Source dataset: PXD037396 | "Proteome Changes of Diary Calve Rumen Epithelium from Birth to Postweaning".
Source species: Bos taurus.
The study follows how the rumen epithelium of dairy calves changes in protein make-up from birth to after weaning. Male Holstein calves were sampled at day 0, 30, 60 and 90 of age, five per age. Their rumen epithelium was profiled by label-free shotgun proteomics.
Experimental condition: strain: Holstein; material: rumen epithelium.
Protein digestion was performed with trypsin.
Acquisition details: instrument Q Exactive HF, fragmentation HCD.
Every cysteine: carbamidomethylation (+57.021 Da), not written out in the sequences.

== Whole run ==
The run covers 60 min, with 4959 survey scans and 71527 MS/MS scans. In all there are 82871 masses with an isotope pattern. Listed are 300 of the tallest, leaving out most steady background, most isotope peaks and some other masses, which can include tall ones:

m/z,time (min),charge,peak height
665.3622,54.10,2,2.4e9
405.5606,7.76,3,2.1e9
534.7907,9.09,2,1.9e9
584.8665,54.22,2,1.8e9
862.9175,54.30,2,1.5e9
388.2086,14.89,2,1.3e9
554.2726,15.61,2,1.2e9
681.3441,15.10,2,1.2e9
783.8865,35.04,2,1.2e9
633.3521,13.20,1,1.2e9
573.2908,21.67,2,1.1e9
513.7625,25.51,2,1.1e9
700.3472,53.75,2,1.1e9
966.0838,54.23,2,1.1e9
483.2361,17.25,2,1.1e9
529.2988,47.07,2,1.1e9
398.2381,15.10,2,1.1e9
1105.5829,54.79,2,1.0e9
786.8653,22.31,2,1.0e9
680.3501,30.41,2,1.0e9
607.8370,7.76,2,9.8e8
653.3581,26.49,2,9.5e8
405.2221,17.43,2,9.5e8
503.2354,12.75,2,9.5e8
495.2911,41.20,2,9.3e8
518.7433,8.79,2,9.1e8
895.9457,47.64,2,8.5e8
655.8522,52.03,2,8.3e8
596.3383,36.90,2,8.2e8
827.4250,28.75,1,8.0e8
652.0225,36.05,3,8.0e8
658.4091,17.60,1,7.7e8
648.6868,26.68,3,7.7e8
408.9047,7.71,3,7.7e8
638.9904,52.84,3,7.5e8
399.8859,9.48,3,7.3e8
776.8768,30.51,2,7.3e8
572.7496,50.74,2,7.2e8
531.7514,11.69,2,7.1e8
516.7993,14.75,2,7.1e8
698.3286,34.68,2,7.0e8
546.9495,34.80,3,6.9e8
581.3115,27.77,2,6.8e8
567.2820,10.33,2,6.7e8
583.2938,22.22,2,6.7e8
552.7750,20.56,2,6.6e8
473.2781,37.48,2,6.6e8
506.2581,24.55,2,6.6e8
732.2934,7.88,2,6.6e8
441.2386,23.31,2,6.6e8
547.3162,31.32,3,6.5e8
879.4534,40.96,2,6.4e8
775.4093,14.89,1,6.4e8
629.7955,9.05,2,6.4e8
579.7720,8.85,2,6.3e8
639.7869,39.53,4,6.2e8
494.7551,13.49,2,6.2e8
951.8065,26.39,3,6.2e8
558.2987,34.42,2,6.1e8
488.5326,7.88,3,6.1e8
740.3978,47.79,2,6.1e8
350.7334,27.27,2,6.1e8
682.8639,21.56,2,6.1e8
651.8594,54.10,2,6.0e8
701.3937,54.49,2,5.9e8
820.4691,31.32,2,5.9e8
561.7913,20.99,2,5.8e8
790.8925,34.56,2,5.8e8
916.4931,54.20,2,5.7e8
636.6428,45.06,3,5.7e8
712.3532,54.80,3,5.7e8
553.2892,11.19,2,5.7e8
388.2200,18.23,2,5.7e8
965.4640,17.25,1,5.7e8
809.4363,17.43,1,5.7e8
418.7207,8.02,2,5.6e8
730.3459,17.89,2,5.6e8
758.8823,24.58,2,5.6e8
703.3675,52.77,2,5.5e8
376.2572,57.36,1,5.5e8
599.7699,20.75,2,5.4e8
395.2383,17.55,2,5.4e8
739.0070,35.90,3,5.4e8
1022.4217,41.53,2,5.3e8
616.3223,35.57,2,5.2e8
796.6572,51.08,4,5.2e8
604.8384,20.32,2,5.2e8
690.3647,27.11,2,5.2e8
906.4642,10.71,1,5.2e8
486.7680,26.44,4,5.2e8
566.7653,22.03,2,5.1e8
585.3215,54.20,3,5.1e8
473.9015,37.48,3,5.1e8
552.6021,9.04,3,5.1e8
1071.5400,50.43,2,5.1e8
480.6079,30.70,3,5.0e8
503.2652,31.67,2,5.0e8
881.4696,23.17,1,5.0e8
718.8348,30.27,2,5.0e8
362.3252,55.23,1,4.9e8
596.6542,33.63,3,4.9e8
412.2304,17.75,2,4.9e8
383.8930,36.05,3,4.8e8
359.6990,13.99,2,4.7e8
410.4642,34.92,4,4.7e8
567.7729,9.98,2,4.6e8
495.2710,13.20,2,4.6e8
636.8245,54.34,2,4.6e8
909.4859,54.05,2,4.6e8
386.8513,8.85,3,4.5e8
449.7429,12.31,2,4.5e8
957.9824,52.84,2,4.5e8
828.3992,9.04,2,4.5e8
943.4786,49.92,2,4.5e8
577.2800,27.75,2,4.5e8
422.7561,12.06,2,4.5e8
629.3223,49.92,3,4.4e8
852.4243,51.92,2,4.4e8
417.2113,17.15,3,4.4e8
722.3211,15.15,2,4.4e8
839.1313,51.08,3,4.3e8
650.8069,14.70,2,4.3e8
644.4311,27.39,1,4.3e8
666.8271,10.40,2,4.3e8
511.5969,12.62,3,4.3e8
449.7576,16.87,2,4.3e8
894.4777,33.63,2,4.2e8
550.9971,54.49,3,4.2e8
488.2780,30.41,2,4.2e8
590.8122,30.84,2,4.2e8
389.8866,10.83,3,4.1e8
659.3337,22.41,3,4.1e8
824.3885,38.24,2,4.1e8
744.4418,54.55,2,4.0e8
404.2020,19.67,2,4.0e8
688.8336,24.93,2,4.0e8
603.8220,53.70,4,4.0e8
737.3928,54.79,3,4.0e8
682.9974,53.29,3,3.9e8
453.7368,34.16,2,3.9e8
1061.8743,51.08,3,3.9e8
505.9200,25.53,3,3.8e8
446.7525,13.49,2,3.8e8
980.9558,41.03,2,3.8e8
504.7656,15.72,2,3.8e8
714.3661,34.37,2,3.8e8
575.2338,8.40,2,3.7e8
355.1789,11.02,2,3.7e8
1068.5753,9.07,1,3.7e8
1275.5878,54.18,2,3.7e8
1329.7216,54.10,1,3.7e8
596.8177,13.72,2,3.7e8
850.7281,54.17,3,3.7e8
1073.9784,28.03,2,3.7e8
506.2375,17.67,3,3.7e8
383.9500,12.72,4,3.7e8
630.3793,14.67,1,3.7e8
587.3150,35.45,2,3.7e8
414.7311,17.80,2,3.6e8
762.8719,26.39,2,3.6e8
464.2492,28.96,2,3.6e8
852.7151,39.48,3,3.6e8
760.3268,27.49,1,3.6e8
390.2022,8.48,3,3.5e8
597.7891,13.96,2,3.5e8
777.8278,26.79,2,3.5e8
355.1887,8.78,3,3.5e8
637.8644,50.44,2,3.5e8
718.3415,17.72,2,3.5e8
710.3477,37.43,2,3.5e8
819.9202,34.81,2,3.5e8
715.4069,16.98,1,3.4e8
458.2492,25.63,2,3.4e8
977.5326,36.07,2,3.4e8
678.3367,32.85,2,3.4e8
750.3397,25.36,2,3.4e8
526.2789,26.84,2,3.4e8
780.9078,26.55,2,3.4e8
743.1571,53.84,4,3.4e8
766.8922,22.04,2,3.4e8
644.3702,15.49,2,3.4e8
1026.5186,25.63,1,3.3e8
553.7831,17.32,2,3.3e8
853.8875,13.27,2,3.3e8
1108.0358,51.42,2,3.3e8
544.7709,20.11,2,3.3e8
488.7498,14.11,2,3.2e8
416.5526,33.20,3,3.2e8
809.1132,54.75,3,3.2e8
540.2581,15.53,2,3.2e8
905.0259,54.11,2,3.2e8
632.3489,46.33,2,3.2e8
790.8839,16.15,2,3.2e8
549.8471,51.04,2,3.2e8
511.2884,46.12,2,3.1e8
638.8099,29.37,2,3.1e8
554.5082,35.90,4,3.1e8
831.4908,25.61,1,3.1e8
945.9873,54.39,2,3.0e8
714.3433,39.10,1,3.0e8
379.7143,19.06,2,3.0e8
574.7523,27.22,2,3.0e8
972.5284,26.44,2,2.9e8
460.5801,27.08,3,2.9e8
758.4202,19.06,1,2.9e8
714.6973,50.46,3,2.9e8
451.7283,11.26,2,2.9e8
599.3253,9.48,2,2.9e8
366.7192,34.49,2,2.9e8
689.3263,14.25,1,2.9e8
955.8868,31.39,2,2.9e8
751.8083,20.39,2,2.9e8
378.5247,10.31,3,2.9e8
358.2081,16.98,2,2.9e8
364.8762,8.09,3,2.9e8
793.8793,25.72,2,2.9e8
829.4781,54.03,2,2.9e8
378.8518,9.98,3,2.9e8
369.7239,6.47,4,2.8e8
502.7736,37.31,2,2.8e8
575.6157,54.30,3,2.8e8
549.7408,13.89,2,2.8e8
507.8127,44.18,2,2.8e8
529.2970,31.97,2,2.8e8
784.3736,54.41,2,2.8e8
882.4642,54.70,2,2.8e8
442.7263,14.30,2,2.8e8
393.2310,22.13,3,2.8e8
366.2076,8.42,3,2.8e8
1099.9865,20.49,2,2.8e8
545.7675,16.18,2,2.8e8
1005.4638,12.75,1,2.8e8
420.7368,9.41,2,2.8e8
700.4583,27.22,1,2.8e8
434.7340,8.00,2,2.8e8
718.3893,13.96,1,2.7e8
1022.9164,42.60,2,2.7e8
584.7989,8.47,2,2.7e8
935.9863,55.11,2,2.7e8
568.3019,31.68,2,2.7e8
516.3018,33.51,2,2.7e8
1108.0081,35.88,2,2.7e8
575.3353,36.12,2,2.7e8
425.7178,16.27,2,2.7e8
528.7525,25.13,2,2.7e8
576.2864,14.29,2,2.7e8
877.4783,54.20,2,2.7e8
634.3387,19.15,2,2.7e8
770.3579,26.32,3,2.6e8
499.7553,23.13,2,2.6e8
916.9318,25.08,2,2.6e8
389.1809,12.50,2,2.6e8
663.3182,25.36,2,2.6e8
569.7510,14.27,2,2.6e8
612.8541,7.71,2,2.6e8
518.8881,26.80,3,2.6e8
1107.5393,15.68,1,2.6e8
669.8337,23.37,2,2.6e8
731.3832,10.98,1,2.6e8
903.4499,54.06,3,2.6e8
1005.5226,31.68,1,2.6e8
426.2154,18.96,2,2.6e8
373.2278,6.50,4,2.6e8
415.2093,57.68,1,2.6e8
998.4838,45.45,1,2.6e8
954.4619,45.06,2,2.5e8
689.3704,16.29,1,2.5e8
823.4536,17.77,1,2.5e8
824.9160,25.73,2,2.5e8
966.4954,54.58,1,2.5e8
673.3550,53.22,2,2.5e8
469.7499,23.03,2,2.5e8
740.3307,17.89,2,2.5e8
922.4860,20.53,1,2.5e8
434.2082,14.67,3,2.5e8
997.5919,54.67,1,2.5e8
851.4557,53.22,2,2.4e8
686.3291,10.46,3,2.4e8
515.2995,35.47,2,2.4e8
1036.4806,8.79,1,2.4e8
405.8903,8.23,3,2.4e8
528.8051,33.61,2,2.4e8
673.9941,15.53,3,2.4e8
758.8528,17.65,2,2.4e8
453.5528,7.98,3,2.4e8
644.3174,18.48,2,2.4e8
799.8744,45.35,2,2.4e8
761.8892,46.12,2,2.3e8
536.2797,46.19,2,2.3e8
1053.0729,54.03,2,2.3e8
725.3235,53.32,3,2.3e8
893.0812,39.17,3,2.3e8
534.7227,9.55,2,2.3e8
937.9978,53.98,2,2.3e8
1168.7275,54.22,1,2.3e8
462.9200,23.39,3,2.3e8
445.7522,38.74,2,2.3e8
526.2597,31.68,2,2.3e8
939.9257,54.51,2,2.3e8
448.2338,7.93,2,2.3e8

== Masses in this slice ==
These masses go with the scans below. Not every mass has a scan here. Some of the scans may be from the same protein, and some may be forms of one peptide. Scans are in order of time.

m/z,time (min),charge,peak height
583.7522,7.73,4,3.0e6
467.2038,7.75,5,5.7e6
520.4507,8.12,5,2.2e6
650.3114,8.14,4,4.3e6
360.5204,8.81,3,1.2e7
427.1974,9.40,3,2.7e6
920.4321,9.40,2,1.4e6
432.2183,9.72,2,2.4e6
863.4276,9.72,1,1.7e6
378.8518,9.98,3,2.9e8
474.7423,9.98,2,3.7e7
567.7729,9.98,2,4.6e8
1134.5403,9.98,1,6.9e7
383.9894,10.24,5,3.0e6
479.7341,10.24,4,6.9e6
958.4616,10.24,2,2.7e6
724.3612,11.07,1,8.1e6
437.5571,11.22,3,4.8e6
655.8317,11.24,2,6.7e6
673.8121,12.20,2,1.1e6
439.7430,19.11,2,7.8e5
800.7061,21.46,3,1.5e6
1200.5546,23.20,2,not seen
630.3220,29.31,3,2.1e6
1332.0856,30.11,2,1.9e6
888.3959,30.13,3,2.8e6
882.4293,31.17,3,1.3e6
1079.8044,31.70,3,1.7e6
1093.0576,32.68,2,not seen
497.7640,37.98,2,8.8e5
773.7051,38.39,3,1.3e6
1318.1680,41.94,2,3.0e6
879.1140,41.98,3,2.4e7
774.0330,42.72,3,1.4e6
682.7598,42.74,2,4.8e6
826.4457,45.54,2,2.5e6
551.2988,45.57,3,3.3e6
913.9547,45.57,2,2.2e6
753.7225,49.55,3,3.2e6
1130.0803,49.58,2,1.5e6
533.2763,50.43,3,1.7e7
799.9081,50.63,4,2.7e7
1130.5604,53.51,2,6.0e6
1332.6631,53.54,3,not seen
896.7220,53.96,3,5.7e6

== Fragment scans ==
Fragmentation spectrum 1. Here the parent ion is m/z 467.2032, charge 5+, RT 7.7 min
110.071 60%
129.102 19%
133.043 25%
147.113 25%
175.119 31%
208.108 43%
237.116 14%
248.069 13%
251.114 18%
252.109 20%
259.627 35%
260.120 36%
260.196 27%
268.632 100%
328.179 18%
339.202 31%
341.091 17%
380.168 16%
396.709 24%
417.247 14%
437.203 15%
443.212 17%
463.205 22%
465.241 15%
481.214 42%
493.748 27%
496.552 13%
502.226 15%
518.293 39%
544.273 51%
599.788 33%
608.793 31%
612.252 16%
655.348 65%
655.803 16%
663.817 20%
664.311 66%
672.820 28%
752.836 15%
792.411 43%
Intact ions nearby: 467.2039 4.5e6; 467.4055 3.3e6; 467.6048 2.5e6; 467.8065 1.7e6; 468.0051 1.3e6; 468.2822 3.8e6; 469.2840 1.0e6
First choice: GGHQTMESCQETGHHHTLER
Certainty: secure
Marked peaks:
immonium H	110.071
immonium C(cam)	133.043
y1	175.119
int(SC)	248.069
b3	252.109
y5^2	328.179
b4	380.168
y6^2	396.709
y3	417.247
b5-H2O	463.205
y7^2	465.241
b5	481.214
y8^2	493.748
y12^3	502.226
y4	518.293
y9^2	544.273
y10-H2O^2	599.788
y10^2	608.793
b6	612.252
y5	655.348
y11-H2O^2	663.817
y11-NH3^2	664.311
y11^2	672.820
y12^2	752.836
y6	792.411

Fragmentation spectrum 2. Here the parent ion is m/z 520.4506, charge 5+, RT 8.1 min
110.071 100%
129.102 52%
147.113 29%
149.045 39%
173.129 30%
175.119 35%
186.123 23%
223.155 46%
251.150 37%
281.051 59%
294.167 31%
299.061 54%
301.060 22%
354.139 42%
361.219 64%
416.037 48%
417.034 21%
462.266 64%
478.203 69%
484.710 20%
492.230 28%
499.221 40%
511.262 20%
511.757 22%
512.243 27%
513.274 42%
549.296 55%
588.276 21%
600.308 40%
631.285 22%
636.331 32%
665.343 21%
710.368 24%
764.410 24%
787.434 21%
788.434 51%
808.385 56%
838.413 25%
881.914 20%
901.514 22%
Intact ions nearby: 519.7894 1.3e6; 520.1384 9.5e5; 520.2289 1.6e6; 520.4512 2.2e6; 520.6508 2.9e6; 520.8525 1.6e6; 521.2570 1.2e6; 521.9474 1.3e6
First choice: TDHPETGEGKPKPATSEEASSTSVR
Certainty: probable
Marked peaks:
immonium H	110.071
y1	175.119
b3	354.139
y3	361.219
y4	462.266
y5	549.296
b17^3	588.276
b18^3	631.285
y6	636.331
b16-H2O^2	808.385
b17^2	881.914

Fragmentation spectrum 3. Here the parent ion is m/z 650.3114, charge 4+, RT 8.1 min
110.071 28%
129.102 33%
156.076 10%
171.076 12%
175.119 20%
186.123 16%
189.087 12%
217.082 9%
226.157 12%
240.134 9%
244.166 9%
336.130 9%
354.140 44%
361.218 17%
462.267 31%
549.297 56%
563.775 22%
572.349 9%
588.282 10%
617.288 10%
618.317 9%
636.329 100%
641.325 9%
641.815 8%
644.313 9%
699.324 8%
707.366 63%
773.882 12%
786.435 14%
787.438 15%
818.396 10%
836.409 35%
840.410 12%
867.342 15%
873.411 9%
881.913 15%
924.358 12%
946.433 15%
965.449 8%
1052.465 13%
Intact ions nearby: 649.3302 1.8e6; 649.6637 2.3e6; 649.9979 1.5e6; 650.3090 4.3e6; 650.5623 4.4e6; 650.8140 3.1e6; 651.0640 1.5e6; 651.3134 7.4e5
Same neutral mass as scan 2, at another charge and at about the same time. Shared peaks include that scan's b3, b17^2, b17^3, y1, y3, y4, y5 and y6.
First choice: TDHPETGEGKPKPATSEEASSTSVR
Certainty: secure
Marked peaks:
immonium H	110.071
y1	175.119
int(GK)	186.123
a2	189.087
b2	217.082
int(KP)	226.157
b3-H2O	336.130
b3	354.140
y3	361.218
y4	462.267
y5	549.297
b17^3	588.282
y6-H2O	618.317
y6	636.329
y7	707.366
b15^2	773.882
y8-H2O	818.396
y8	836.409
b8	867.342
b17^2	881.913
b9	924.358
b18^2	946.433
y9	965.449
b10	1052.465

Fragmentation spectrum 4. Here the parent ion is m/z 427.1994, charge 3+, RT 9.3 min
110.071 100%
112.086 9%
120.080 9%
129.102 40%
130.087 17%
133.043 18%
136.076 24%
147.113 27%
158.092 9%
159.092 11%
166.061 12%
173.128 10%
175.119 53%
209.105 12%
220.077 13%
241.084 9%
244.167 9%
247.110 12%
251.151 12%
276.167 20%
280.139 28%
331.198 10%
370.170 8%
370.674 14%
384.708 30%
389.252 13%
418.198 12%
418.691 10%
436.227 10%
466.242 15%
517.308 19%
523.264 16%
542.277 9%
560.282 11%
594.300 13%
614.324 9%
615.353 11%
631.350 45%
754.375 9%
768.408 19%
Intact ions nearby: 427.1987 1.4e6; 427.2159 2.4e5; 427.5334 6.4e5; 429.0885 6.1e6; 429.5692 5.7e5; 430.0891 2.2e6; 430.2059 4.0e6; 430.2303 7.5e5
First choice: CSTYHNQLTR
Certainty: secure
Marked peaks:
immonium H	110.071
immonium R-NH3	112.086
a1	133.043
immonium Y	136.076
y1-NH3	158.092
y1	175.119
a2	220.077
y2	276.167
y6^2	384.708
y3	389.252
y7^2	466.242
y4	517.308
y9^2	560.282
y5-NH3	614.324
y5	631.350
y6	768.408

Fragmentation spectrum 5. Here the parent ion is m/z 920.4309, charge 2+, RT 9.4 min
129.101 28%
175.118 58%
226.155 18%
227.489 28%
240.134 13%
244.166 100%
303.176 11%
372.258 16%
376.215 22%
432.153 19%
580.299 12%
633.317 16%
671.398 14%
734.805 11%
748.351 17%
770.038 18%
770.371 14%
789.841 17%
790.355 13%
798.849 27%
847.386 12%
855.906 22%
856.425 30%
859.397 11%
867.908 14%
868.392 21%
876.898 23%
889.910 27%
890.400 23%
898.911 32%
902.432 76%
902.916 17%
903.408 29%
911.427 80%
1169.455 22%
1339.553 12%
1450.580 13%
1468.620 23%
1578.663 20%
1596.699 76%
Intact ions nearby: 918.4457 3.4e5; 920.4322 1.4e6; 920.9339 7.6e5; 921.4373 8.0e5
First choice: no reliable match

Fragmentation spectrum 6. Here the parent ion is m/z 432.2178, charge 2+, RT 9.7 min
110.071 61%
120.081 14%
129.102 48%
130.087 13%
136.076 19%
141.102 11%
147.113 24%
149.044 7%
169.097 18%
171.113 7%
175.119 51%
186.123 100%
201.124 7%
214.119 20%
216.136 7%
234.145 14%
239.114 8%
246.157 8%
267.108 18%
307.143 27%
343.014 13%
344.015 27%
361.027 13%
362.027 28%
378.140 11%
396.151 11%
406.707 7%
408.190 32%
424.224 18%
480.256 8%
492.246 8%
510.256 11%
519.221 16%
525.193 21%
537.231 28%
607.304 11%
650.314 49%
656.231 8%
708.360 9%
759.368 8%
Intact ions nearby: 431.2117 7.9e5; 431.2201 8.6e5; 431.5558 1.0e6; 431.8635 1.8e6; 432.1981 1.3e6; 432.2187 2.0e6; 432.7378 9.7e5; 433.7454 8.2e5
First choice: NVIETCK
Certainty: secure
Marked peaks:
y1-H2O	129.102
y1-NH3	130.087
y1	147.113
a2	186.123
b2	214.119
y2	307.143
y3	408.190
y4-H2O	519.221
y4	537.231
y5	650.314

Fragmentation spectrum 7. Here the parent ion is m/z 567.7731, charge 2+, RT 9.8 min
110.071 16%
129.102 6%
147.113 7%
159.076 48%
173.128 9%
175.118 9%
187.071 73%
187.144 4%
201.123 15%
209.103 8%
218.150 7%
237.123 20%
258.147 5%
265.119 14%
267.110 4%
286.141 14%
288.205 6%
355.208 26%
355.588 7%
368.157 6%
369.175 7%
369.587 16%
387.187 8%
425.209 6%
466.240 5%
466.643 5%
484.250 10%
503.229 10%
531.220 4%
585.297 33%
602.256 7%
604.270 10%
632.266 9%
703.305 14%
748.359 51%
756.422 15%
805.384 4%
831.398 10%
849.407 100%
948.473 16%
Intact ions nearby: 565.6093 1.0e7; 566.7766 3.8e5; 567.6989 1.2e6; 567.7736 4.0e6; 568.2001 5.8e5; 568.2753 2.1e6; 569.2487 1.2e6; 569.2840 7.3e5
First choice: DAVTYTEHAK
Certainty: secure
Marked peaks:
immonium H	110.071
y1-H2O	129.102
y1	147.113
a2	159.076
b2	187.071
y2-NH3	201.123
int(HA)	209.103
y2	218.150
int(TY-CO)	237.123
a3	258.147
int(TY)	265.119
int(EH)	267.110
b3	286.141
y3	355.208
int(TEH)	368.157
b4-H2O	369.175
b4	387.187
y7^2	425.209
y4-H2O	466.240
y4	484.250
int(YTEH)	531.220
y5	585.297
y6	748.359
y7-H2O	831.398
y7	849.407
y8	948.473

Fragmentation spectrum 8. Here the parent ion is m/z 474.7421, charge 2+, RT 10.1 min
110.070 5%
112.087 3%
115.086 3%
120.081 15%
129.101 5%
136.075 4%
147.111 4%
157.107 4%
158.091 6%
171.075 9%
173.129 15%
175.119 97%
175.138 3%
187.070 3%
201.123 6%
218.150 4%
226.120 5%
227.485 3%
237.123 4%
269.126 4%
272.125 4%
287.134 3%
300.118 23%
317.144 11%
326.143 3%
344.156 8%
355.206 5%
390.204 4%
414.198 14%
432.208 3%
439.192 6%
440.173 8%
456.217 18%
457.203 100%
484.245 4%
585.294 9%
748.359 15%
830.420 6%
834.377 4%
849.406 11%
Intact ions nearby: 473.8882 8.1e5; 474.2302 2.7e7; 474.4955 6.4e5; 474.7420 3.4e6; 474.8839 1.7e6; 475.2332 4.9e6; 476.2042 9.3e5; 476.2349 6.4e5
Against scan 7, the neutral mass is about 186.06 Da lighter. The two peak together, so the shorter may have broken off the longer in the ion source. Recurring here: scan 7's y1, y2, y3, y4, y5, y6 and y7. Moved by the same mass: that scan's b4 to 201.123 (b2 here).
First choice: VTYTEHAK
Certainty: secure
Marked peaks:
immonium H	110.070
y1-H2O	129.101
immonium Y	136.075
y1	147.111
a2	173.129
b2	201.123
y2	218.150
y3	355.206
y4	484.245
y5	585.294
y6	748.359
y7	849.406

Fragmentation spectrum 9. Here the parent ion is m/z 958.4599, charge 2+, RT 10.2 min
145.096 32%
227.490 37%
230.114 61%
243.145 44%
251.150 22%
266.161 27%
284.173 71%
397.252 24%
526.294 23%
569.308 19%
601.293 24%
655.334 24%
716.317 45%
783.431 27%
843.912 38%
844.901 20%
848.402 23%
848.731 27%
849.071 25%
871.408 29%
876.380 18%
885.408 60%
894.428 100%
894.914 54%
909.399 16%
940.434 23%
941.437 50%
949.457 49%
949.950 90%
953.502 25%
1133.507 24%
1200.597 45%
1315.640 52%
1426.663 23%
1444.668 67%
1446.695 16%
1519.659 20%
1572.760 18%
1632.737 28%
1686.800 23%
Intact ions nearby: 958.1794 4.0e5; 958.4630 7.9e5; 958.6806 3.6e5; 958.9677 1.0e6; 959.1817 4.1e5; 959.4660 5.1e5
First choice: TQNKEDCSGLKEELHK
Certainty: secure
Marked peaks:
b2	230.114
int(NK)	243.145
int(LH)	251.150
y2-H2O	266.161
y2	284.173
y3	397.252
y4	526.294
b5	601.293
y5	655.334
b6	716.317
y6	783.431
y14^2	843.912
b15^2	885.408
parent-H2O^2	949.457
parent-NH3^2	949.950
y10	1200.597
y11	1315.640
y12-H2O	1426.663
y12	1444.668
b13	1519.659
y13	1572.760
b14	1632.737
y14	1686.800

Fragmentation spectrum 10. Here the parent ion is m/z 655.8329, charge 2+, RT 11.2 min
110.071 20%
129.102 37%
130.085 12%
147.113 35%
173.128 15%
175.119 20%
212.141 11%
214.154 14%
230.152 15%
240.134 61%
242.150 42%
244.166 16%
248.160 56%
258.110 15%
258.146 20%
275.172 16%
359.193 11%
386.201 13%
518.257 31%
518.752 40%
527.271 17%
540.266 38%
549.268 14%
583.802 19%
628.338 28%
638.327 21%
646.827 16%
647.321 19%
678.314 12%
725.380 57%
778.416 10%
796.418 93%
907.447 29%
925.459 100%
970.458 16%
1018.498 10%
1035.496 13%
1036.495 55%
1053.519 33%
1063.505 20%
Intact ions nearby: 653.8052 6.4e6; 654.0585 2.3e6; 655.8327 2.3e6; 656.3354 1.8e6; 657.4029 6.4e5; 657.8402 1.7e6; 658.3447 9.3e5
First choice: GSLQEAGKYETK
Certainty: secure
Marked peaks:
y1-H2O	129.102
y1-NH3	130.085
y1	147.113
int(LQ-CO)	214.154
a3	230.152
b3-H2O	240.134
int(LQ)	242.150
y2	248.160
int(QE)	258.110
b3	258.146
y3-H2O	359.193
b4	386.201
y9-H2O^2	518.257
y9-NH3^2	518.752
y4	540.266
y10^2	583.802
parent-H2O^2	646.827
parent-NH3^2	647.321
y6	725.380
y7-H2O	778.416
y7	796.418
y8-H2O	907.447
y8	925.459
y9-NH3	1036.495
y9	1053.519
b10	1063.505

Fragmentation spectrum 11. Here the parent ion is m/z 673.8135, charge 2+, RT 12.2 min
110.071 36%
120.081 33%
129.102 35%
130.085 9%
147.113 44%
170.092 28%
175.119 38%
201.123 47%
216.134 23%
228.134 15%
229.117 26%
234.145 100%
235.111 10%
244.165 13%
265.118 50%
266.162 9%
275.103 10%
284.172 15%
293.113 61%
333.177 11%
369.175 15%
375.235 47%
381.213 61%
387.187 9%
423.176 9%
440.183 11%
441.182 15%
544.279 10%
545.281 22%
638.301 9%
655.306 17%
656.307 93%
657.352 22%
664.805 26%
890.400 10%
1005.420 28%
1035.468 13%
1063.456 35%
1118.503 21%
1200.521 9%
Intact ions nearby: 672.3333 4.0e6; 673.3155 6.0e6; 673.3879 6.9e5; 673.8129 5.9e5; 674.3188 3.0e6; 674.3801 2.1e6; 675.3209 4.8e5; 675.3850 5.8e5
First choice: EVIDAAESPEHK plus a sodium ion in place of a proton (+21.982 Da), site not determined
Certainty: uncertain
Marked peaks:
immonium H	110.071
y1-H2O	129.102
y1-NH3	130.085
y1	147.113
a2	201.123
b2	229.117
y2-H2O	266.162
y2	284.172
parent-H2O^2	664.805
y8	890.400
y9	1005.420
b10	1063.456
y10	1118.503
b11	1200.521

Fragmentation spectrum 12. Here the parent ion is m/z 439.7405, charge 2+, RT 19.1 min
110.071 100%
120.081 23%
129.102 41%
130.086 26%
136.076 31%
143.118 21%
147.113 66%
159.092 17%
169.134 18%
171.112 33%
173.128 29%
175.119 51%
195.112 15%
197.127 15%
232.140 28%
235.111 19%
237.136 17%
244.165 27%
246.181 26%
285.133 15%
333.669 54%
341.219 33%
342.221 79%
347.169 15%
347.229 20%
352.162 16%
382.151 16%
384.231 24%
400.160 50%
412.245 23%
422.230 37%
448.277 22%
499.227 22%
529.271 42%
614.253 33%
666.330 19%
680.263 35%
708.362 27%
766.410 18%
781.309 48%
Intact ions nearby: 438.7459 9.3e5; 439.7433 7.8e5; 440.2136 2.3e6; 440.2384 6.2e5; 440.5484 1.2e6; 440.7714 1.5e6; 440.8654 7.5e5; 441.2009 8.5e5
First choice: AVQEYLR
Certainty: outside chance
Not ruled out: AVLQEYR, outside chance
Marked peaks for the leading candidate:
immonium Y	136.076
a2	143.118
b2	171.112
y1	175.119
y5	708.362

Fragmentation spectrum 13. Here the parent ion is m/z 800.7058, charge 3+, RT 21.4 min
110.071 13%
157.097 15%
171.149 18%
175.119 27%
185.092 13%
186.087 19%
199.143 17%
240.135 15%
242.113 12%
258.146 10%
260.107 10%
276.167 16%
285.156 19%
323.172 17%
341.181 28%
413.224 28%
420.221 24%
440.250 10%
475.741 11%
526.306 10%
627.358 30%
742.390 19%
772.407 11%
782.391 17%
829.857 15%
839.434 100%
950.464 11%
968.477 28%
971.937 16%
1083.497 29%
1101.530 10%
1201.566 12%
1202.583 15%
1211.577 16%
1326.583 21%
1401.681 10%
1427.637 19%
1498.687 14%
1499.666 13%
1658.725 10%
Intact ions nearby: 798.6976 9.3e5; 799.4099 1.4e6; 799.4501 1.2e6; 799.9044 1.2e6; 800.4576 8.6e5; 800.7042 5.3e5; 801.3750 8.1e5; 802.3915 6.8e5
First choice: VGTTVGQVCATDQDEPDTLHTR
Certainty: secure
Marked peaks:
immonium H	110.071
b2	157.097
y1	175.119
int(GQ)	186.087
b3-H2O	240.135
b3	258.146
int(VC)	260.107
y2	276.167
int(VGQ)	285.156
b4-H2O	341.181
y3	413.224
y7^2	420.221
b5-H2O	440.250
y8-H2O^2	475.741
y4	526.306
y5	627.358
y6	742.390
y14^2	829.857
y7	839.434
y8-H2O	950.464
y8	968.477
y17^2	971.937
y9	1083.497
y10	1211.577
y11	1326.583
y12	1427.637
y13	1498.687
b16	1658.725

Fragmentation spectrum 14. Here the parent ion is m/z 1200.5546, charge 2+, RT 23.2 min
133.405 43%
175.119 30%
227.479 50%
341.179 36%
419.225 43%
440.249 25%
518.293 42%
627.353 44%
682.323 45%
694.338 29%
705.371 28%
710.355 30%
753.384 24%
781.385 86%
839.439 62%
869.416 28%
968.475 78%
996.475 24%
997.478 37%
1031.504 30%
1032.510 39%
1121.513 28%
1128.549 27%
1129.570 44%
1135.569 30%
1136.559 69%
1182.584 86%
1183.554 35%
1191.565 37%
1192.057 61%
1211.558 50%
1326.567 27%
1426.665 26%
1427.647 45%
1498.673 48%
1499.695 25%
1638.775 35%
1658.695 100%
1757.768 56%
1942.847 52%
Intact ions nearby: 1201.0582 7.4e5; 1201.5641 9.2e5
The same neutral mass as scan 13, at another charge, but 2 min later. Recurring here: that scan's y1, y5, y7, y8, y10, y11, y12 and y13.
First choice: VGTTVGQVCATDQDEPDTLHTR
Certainty: secure
Marked peaks:
y1	175.119
b4-H2O	341.179
b5-H2O	440.249
y5	627.353
y7	839.439
y8	968.475
parent-H2O^2	1191.565
parent-NH3^2	1192.057
y10	1211.558
y11	1326.567
y12	1427.647
y13	1498.673
y14	1658.695
y15	1757.768
y17	1942.847

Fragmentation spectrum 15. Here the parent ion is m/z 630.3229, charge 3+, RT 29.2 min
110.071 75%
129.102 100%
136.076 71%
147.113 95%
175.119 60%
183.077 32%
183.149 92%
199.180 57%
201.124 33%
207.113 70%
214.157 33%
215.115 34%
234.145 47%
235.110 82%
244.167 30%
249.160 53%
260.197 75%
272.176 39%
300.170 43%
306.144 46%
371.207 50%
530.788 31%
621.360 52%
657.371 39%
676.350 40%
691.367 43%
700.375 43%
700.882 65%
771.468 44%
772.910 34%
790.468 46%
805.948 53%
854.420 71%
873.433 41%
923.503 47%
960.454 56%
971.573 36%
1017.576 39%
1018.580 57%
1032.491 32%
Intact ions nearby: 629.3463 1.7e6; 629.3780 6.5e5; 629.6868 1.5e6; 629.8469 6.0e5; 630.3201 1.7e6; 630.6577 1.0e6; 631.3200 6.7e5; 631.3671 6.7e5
First choice: ETQDLIEHGELLQAHR
Certainty: uncertain
Marked peaks:
immonium H	110.071
y1	175.119
y9^2	530.788
y8	923.503

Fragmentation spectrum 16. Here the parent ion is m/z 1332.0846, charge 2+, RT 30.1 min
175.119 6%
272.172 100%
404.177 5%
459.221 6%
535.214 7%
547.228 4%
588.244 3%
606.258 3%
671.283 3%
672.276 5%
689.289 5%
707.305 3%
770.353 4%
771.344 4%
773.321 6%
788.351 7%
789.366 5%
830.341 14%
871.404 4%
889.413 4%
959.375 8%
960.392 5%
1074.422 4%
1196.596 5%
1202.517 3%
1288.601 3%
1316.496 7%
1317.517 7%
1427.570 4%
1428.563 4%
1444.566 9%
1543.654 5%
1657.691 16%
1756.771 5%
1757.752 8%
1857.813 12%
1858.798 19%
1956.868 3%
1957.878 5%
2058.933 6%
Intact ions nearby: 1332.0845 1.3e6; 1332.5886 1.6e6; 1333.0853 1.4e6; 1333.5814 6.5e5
First choice: STTNMATVTVNVQNQDEGPECDPR
Certainty: secure
Marked peaks:
y1	175.119
y2	272.172
b4	404.177
b5	535.214
y4	547.228
b6-H2O	588.244
b6	606.258
b7-H2O	689.289
b7	707.305
y6	773.321
b8-H2O	788.351
y7	830.341
b9-H2O	889.413
y8	959.375
y9	1074.422
y11	1316.496
y12-NH3	1427.570
y12-NH3 isotope	1428.563
y12	1444.566
y13	1543.654
y14	1657.691
y15	1756.771
y16	1857.813
y17	1956.868
y17 isotope	1957.878

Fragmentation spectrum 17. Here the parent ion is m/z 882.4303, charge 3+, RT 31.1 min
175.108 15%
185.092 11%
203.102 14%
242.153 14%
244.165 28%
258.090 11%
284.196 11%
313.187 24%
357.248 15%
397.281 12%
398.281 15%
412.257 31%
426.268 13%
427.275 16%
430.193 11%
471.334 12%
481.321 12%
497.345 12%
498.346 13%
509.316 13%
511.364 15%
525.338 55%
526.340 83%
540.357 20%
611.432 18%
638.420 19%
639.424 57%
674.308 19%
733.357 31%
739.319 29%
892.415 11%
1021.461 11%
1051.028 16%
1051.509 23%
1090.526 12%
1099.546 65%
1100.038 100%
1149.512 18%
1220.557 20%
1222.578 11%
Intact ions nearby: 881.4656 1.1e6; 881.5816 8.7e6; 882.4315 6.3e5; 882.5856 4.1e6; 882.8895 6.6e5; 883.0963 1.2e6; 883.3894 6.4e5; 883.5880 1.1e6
First choice: TTSGTPPDSSLVTYELHSRPEQDK
Certainty: uncertain
Marked peaks:
a2	175.108
b2-H2O	185.092
b2	203.102
b5-H2O	430.193
b8-H2O	739.319
y18^2	1051.028
y19-H2O^2	1090.526
y19^2	1099.546

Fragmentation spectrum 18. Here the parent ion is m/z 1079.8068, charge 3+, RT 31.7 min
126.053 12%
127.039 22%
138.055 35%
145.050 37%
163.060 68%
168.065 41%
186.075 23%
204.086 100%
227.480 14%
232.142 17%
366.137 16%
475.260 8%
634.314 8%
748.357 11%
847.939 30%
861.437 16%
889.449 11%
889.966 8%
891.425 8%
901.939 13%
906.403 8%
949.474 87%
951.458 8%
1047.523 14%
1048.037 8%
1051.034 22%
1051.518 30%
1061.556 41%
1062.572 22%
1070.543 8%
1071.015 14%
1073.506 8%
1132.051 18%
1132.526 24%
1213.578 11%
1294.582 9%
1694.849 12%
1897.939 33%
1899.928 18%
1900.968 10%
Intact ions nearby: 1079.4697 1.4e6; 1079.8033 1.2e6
First choice: SGVYN(HexNAc2Hex7)ISIIASDKDGR isolated at M+2
Certainty: probable
Marked peaks:
HexNAc fragment	138.055
HexNAc-2H2O	168.065
HexNAc-H2O	186.075
HexNAc	204.086
y2	232.142
HexHexNAc	366.137
y4	475.260
b6	634.314
y7	748.357
Y0^2	847.939
y8	861.437
Y1^2	949.474
y10	1061.556
Y3^2	1132.051
Y0	1694.849
Y1	1897.939

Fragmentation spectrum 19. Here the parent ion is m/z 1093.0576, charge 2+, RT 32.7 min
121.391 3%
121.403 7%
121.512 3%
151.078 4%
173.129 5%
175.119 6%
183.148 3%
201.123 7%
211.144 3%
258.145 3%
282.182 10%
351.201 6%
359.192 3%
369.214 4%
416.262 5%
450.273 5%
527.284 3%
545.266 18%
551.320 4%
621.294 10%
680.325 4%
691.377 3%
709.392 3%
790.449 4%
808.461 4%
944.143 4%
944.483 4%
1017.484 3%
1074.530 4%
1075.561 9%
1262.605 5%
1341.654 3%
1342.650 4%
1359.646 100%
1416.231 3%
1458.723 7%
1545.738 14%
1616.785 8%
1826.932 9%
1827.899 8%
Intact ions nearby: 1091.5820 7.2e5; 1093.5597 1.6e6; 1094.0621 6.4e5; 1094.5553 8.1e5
First choice: TVGTPLASVPGSTNTGTVPGSER
Certainty: secure
Marked peaks:
a2	173.129
y1	175.119
int(PL-CO)	183.148
b2	201.123
int(PL)	211.144
b3	258.145
int(PLA)	282.182
b4	359.192
int(GTPL)	369.214
y5	545.266
b6-H2O	551.320
y14^2	680.325
b8-H2O	709.392
b9-H2O	808.461
y10	1017.484
y13	1262.605
y14-H2O	1341.654
y14-H2O isotope	1342.650
y14	1359.646
y15	1458.723
y16	1545.738
y17	1616.785
y19	1826.932

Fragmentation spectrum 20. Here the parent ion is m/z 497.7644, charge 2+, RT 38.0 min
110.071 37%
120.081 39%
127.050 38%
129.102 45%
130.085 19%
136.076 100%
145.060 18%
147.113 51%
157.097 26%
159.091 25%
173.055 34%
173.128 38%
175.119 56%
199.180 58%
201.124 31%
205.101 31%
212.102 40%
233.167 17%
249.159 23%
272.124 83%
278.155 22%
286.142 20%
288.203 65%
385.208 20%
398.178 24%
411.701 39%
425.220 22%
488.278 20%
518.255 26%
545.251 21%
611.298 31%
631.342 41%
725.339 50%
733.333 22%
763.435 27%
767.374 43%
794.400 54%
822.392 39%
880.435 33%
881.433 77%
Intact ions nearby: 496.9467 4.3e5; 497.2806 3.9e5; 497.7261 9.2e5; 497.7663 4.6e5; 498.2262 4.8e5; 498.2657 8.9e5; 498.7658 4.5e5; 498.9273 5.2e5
First choice: LSYLN(deam)DLR
Certainty: probable
Marked peaks:
immonium Y	136.076
a2	173.128
y1	175.119
b2	201.124
y2	288.203
y4	518.255
y5	631.342
y6	794.400
y7	881.433

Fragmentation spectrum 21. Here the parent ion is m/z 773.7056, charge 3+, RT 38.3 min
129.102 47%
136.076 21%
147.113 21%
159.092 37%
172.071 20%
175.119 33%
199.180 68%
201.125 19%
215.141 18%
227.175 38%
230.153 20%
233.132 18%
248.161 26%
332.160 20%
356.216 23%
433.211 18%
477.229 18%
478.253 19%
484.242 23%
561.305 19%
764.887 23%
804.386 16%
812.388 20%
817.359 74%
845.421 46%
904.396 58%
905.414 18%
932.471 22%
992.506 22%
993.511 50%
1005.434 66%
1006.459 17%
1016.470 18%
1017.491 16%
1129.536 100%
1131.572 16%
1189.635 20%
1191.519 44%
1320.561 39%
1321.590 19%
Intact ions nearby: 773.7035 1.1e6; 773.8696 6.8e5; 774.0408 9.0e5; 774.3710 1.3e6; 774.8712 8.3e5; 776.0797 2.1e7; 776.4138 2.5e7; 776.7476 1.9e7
First choice: NGTEDLPYATKPIDYYTETK
Certainty: probable
Marked peaks:
y1-H2O	129.102
immonium Y	136.076
y1	147.113
b2	172.071
y2-H2O	230.153
y2	248.161
int(PYA)	332.160
int(PYAT)	433.211
y4	478.253
int(PYATK)	561.305
y6	804.386
y14^2	845.421
y9	1129.536

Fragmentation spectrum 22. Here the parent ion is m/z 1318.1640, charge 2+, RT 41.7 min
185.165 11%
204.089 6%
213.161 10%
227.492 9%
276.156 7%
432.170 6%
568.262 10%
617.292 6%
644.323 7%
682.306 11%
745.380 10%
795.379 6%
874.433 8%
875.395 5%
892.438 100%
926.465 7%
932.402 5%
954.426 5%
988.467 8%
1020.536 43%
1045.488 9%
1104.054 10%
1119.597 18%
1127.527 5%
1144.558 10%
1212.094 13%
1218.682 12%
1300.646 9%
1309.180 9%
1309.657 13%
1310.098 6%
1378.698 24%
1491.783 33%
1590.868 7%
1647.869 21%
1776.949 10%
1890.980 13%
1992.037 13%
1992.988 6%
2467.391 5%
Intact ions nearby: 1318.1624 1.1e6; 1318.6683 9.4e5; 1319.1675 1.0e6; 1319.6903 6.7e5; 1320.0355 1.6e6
First choice: IVTDSQTNEGVLCVVKPLNYEEK
Certainty: secure
Marked peaks:
a2	185.165
b2	213.161
y2	276.156
int(TDSQ)	432.170
y4	568.262
int(PLNYE)	617.292
b6	644.323
y5	682.306
b7	745.380
y6	795.379
y7-H2O	874.433
y7	892.438
b9	988.467
y8	1020.536
b10	1045.488
y19^2	1104.054
y9	1119.597
b11-NH3	1127.527
b11	1144.558
y21^2	1212.094
y10	1218.682
parent-H2O^2	1309.180
parent-NH3^2	1309.657
y11	1378.698
y12	1491.783
y13	1590.868
y14	1647.869
y15	1776.949
y16	1890.980
y17	1992.037

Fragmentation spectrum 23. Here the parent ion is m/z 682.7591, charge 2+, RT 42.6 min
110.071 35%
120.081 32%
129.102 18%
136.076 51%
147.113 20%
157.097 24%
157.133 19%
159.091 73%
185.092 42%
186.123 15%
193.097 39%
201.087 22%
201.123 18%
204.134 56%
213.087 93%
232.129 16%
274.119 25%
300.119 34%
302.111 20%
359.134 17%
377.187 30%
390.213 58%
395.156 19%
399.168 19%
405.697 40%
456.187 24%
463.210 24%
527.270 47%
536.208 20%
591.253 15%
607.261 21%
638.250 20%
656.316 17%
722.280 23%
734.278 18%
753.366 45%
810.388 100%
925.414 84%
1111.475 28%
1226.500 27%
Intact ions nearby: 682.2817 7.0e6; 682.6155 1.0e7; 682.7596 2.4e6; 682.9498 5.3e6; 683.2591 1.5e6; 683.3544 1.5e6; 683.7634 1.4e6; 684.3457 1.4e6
First choice: MTDYDCEFANV
Certainty: uncertain
Marked peaks:
immonium F	120.081
immonium Y	136.076
y2	232.129
y6-NH3	722.280

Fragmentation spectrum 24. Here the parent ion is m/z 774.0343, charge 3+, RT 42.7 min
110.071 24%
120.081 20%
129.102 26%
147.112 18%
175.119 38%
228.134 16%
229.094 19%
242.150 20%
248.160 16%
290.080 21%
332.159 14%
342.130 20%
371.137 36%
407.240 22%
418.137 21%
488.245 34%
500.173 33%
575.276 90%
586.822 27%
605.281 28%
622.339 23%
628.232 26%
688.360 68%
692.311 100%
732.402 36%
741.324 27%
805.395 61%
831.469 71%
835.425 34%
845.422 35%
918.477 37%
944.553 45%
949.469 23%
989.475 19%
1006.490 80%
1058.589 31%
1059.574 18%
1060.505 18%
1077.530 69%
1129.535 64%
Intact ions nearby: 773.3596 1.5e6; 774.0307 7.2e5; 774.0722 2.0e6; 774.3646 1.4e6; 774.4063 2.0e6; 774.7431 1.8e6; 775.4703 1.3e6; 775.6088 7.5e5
First choice: N(deam)GTEDLPYATKPIDYYTETK
Certainty: uncertain
Not ruled out: NGTEDLPYATKPIDYYTETK isolated at M+1, outside chance
Marked peaks for the leading candidate:
y1-H2O	129.102
y1	147.112
y2	248.160
y14^2	845.422
y9	1129.535

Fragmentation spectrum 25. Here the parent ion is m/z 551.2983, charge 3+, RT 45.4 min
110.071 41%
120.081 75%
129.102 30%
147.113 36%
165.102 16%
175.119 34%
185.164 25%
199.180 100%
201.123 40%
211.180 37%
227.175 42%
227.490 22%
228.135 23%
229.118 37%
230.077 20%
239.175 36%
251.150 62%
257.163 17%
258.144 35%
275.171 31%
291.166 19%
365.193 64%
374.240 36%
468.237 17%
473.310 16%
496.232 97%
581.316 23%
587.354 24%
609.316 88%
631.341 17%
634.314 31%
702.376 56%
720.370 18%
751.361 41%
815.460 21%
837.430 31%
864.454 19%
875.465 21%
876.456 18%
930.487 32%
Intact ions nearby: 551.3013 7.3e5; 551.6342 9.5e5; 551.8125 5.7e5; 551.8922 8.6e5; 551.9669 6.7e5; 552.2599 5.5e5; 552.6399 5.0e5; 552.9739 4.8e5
First choice: LHNMIIDLDNVVQK
Certainty: secure
Marked peaks:
immonium H	110.071
y1-H2O	129.102
y1	147.113
int(II-CO)	199.180
int(ID-CO)	201.123
int(II)	227.175
int(VQ)	228.135
int(ID)	229.118
int(DN)	230.077
b2	251.150
y2-NH3	258.144
y2	275.171
b3	365.193
y3	374.240
a4	468.237
y4	473.310
b4	496.232
y5	587.354
b5	609.316
y6	702.376
y7	815.460
b7	837.430
y8	930.487

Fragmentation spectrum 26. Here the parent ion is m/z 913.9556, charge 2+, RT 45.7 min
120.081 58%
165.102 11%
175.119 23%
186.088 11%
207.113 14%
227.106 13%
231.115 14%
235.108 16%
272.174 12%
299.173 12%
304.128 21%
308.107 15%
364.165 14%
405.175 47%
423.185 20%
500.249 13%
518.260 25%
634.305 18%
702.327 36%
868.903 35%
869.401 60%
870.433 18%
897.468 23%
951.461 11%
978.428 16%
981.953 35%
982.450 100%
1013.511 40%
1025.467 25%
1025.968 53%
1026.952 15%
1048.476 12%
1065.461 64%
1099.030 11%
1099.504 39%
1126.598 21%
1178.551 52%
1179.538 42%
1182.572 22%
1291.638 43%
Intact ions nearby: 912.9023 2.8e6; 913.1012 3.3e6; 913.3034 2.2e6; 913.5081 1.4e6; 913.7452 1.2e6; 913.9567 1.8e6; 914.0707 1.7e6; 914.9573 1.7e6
First choice: SSFTILLSNTETQEEK
Certainty: probable
Marked peaks:
immonium F	120.081
b3-H2O	304.128
b4-H2O	405.175
b4	423.185
b5-H2O	518.260
y5	634.305
y15^2	870.433
y8	978.428
y9	1065.461
y10	1178.551
y11	1291.638

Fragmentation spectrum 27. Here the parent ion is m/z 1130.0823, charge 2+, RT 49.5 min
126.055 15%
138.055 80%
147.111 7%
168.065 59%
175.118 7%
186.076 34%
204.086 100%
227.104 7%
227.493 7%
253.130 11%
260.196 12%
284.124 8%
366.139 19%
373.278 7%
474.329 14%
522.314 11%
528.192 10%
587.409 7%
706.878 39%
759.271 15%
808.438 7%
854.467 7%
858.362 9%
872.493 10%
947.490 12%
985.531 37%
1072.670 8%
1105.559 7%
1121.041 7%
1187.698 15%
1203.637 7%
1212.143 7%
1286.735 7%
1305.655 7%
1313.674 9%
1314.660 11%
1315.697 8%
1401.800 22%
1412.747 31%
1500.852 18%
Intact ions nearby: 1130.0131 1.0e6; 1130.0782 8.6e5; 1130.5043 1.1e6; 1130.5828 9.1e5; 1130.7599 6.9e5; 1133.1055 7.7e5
First choice: SSDPEGWVDVDKNSGVITILK
Certainty: secure
Marked peaks:
y1	147.111
y2	260.196
int(PEG)	284.124
y3	373.278
y4	474.329
y5	587.409
b8	858.362
y16^2	872.493
y18^2	985.531
y10	1072.670
y11	1187.698
y13	1401.800
y14	1500.852

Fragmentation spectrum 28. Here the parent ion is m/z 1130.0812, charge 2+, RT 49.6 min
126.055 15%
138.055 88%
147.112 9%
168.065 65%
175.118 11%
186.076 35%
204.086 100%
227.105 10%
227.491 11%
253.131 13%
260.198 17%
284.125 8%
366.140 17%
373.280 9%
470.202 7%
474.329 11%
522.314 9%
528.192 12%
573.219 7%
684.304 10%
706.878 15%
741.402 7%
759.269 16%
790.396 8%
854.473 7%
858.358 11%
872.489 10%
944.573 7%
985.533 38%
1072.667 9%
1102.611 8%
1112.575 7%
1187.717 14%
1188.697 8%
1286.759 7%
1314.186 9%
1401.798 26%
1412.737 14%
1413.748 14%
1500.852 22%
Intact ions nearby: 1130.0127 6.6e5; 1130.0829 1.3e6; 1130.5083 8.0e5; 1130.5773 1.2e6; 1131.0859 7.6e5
The same precursor as scan 27 and at about the same time. The peaks in common include that scan's y3, y4, y10, y11, y13, y14, y16^2 and y18^2.
First choice: SSDPEGWVDVDKNSGVITILK
Certainty: secure
Marked peaks:
y1	147.112
y2	260.198
int(PEG)	284.125
y3	373.280
int(PEGW)	470.202
y4	474.329
b6	573.219
b8	858.358
y16^2	872.489
y9	944.573
y18^2	985.533
y10	1072.667
y11	1187.717
y12	1286.759
y13	1401.798
y14	1500.852

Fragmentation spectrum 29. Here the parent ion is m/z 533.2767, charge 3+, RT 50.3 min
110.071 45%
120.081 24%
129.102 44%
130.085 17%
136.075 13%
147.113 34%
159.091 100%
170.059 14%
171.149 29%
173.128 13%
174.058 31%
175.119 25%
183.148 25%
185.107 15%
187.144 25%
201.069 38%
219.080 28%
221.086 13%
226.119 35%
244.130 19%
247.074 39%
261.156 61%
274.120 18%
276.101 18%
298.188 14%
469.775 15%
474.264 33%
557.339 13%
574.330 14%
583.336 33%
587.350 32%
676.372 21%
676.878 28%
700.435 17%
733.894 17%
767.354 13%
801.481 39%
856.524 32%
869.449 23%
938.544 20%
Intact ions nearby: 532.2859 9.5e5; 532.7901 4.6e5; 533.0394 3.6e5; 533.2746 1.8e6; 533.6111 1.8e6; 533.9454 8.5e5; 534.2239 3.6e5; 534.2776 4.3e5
First choice: MDWGGLHTILGGVNK
Certainty: secure
Marked peaks:
immonium H	110.071
y1-H2O	129.102
y1-NH3	130.085
y1	147.113
immonium W	159.091
a2	219.080
y2-NH3	244.130
b2	247.074
y2	261.156
y9^2	469.775
y5	474.264
y12-H2O^2	574.330
y12^2	583.336
y6	587.350
y13^2	676.372
y13^2 isotope	676.878
y7	700.435
y14^2	733.894
y8	801.481
y9	938.544

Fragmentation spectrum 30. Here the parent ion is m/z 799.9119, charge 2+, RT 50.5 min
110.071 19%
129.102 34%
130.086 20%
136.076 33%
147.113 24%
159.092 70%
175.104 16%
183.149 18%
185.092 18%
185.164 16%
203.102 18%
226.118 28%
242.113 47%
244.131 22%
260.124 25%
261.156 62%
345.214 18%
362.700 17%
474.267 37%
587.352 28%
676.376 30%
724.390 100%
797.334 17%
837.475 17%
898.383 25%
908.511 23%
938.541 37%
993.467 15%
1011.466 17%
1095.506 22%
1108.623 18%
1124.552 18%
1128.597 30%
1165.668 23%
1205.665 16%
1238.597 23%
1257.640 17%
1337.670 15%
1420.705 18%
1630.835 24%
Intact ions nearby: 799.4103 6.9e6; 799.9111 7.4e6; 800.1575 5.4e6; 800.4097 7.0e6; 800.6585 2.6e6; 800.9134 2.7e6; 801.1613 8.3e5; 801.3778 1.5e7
First choice: MDWGGLHTILGGVNK isolated at M+1
Certainty: secure
Marked peaks:
immonium H	110.071
y1-H2O	129.102
y1-NH3	130.086
y1	147.113
immonium W	159.092
y2-NH3	244.131
y2	261.156
y5	474.267
y6	587.352
y13^2	676.376
b7	797.334
b8	898.383
y9	938.541
b9-H2O	993.467
b9	1011.466
b10	1124.552
y12	1165.668
b12	1238.597
b13	1337.670

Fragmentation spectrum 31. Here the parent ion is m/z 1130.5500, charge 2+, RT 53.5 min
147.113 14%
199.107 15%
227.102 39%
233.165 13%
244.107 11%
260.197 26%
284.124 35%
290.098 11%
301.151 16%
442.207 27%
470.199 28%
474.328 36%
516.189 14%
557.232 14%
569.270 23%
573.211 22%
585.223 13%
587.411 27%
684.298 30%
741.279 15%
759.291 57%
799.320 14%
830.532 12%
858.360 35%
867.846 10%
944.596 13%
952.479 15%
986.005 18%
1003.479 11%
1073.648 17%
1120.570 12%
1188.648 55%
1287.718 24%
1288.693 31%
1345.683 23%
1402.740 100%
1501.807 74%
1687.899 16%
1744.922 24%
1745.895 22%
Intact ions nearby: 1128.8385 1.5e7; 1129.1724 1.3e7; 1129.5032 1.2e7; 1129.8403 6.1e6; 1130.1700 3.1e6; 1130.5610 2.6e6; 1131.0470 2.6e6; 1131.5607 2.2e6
First choice: SSDPEGWVDVDENSGVITILK
Certainty: secure
Marked peaks:
y1	147.113
int(PE-CO)	199.107
int(PE)	227.102
int(GW)	244.107
y2	260.197
int(PEG)	284.124
b3	290.098
int(PEGW)	470.199
y4	474.328
b5	516.189
int(PEGWV)	569.270
b6	573.211
y5	587.411
int(PEGWVD)	684.298
b7-H2O	741.279
b7	759.291
y8	830.532
b8	858.360
y18^2	986.005
y11	1188.648
y12	1287.718
y13	1402.740
y14	1501.807
y15	1687.899
y16	1744.922

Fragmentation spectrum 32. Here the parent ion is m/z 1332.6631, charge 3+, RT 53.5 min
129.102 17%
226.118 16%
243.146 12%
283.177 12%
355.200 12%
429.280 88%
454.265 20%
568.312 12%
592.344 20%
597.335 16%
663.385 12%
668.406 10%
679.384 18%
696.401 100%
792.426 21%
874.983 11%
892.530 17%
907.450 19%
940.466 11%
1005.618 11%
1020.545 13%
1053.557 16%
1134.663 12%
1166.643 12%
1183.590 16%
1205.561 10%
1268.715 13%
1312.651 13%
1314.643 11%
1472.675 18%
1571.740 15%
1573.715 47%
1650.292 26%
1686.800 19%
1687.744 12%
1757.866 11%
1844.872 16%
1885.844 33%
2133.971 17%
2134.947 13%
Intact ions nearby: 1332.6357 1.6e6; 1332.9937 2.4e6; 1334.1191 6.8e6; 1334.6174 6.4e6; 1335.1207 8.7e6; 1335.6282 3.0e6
First choice: KNPSGLVPVLETSQGQLICESAITCEYLDEAYPGKK isolated at M+1
Certainty: secure
Marked peaks:
y1-H2O	129.102
b2-NH3	226.118
b2	243.146
int(PGK)	283.177
int(PSGL)	355.200
y4	429.280
int(PSGLV)	454.265
y5	592.344
b6	597.335
y6	663.385
a7	668.406
b7-NH3	679.384
b7	696.401
y7	792.426
b17^2	874.983
b9	892.530
y8	907.450
b10	1005.618
y9	1020.545
b11	1134.663
y10	1183.590
y11	1312.651
y12	1472.675
y13	1573.715
y29^2	1650.292
y14	1686.800
y15	1757.866
y16	1844.872
y18	2133.971

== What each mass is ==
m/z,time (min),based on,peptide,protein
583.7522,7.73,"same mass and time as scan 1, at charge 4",GGHQTMESCQETGHHHTLER,a variant or close relative of DSC2
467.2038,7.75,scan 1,GGHQTMESCQETGHHHTLER,a variant or close relative of DSC2
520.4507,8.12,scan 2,TDHPETGEGKPKPATSEEASSTSVR,IMMT
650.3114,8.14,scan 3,TDHPETGEGKPKPATSEEASSTSVR,IMMT
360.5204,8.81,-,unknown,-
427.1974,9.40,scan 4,CSTYHNQLTR,CPT2
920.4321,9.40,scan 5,unknown,-
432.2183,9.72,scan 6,NVIETCK,NSDHL
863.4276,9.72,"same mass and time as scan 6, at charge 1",NVIETCK,NSDHL
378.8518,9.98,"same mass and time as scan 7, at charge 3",DAVTYTEHAK,Histone H4 (P62803)
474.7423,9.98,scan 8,VTYTEHAK,Histone H4 (P62803)
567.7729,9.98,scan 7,DAVTYTEHAK,Histone H4 (P62803)
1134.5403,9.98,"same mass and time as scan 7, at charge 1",DAVTYTEHAK,Histone H4 (P62803)
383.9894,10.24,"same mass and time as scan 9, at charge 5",TQNKEDCSGLKEELHK,Glutathione-dependent dehydroascorbate reductase (E1BJ08)
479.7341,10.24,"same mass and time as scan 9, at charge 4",TQNKEDCSGLKEELHK,Glutathione-dependent dehydroascorbate reductase (E1BJ08)
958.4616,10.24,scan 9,TQNKEDCSGLKEELHK,Glutathione-dependent dehydroascorbate reductase (E1BJ08)
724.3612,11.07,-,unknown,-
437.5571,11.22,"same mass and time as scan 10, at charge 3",GSLQEAGKYETK,SLC16A1
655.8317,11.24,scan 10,GSLQEAGKYETK,SLC16A1
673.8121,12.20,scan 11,"EVIDAAESPEHK plus a sodium ion in place of a proton (+21.982 Da), site not determined (only a guess)","SLC16A1, if the peptide is right"
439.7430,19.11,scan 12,AVQEYLR (only a guess),"EXOC3, if the peptide is right"
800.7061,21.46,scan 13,VGTTVGQVCATDQDEPDTLHTR,DSC2
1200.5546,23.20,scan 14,VGTTVGQVCATDQDEPDTLHTR,DSC2
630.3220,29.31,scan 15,ETQDLIEHGELLQAHR (uncertain),"EXOC3, if the peptide is right"
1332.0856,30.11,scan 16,STTNMATVTVNVQNQDEGPECDPR,DSC2
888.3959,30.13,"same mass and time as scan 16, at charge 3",STTNMATVTVNVQNQDEGPECDPR,DSC2
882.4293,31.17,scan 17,TTSGTPPDSSLVTYELHSRPEQDK (uncertain),"DCTN2, if the peptide is right"
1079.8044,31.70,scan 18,SGVYN(HexNAc2Hex7)ISIIASDKDGR isolated at M+2,DSC2
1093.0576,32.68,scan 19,TVGTPLASVPGSTNTGTVPGSER,PSMD1
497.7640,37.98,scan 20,LSYLN(deam)DLR,DSC2
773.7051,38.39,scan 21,NGTEDLPYATKPIDYYTETK,NSDHL
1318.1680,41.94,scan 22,IVTDSQTNEGVLCVVKPLNYEEK,DSC2
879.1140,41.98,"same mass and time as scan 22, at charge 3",IVTDSQTNEGVLCVVKPLNYEEK,DSC2
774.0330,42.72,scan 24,N(deam)GTEDLPYATKPIDYYTETK (only a guess),"NSDHL, if the peptide is right"
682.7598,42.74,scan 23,MTDYDCEFANV (uncertain),"DPT, if the peptide is right"
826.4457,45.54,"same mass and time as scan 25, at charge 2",LHNMIIDLDNVVQK,IMMT
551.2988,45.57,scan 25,LHNMIIDLDNVVQK,IMMT
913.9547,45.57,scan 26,SSFTILLSNTETQEEK,DSC2
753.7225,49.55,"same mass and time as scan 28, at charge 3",SSDPEGWVDVDKNSGVITILK,DSC2
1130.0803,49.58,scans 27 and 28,SSDPEGWVDVDKNSGVITILK,DSC2
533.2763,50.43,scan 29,MDWGGLHTILGGVNK,GJB2
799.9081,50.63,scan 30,MDWGGLHTILGGVNK isolated at M+1,GJB2
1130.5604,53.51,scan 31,SSDPEGWVDVDENSGVITILK,a variant or close relative of DSC2
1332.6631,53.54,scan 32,KNPSGLVPVLETSQGQLICESAITCEYLDEAYPGKK isolated at M+1,Glutathione-dependent dehydroascorbate reductase (E1BJ08)
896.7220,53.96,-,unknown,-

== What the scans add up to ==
- Scans 1, 13, 14, 16, 18, 20, 22, 26, 27, 28 and 31: 9 peptides of Desmocollin-2 (DSC2, P33545) or of its close relatives.
- Scans 2, 3 and 25: 2 peptides of MICOS complex subunit MIC60 (IMMT, F1MXX0). These scans cover residues 160-184 and 320-333 of its 749 residues.
- Scans 6 and 21: 2 peptides of Sterol-4-alpha-carboxylate 3-dehydrogenase, decarboxylating (NSDHL, Q3ZBE9). These scans cover residues 110-116 and 140-159 of its 356 residues. Scan 24 may belong here too.
- Scans 7 and 8: 2 peptides of Histone H4 (P62803). These scans cover residues 69-78 of its 103 residues.
- Scans 9 and 32: 2 peptides of Glutathione-dependent dehydroascorbate reductase (LOC785216, E1BJ08). These scans cover residues 397-432 and 464-479 of its 572 residues.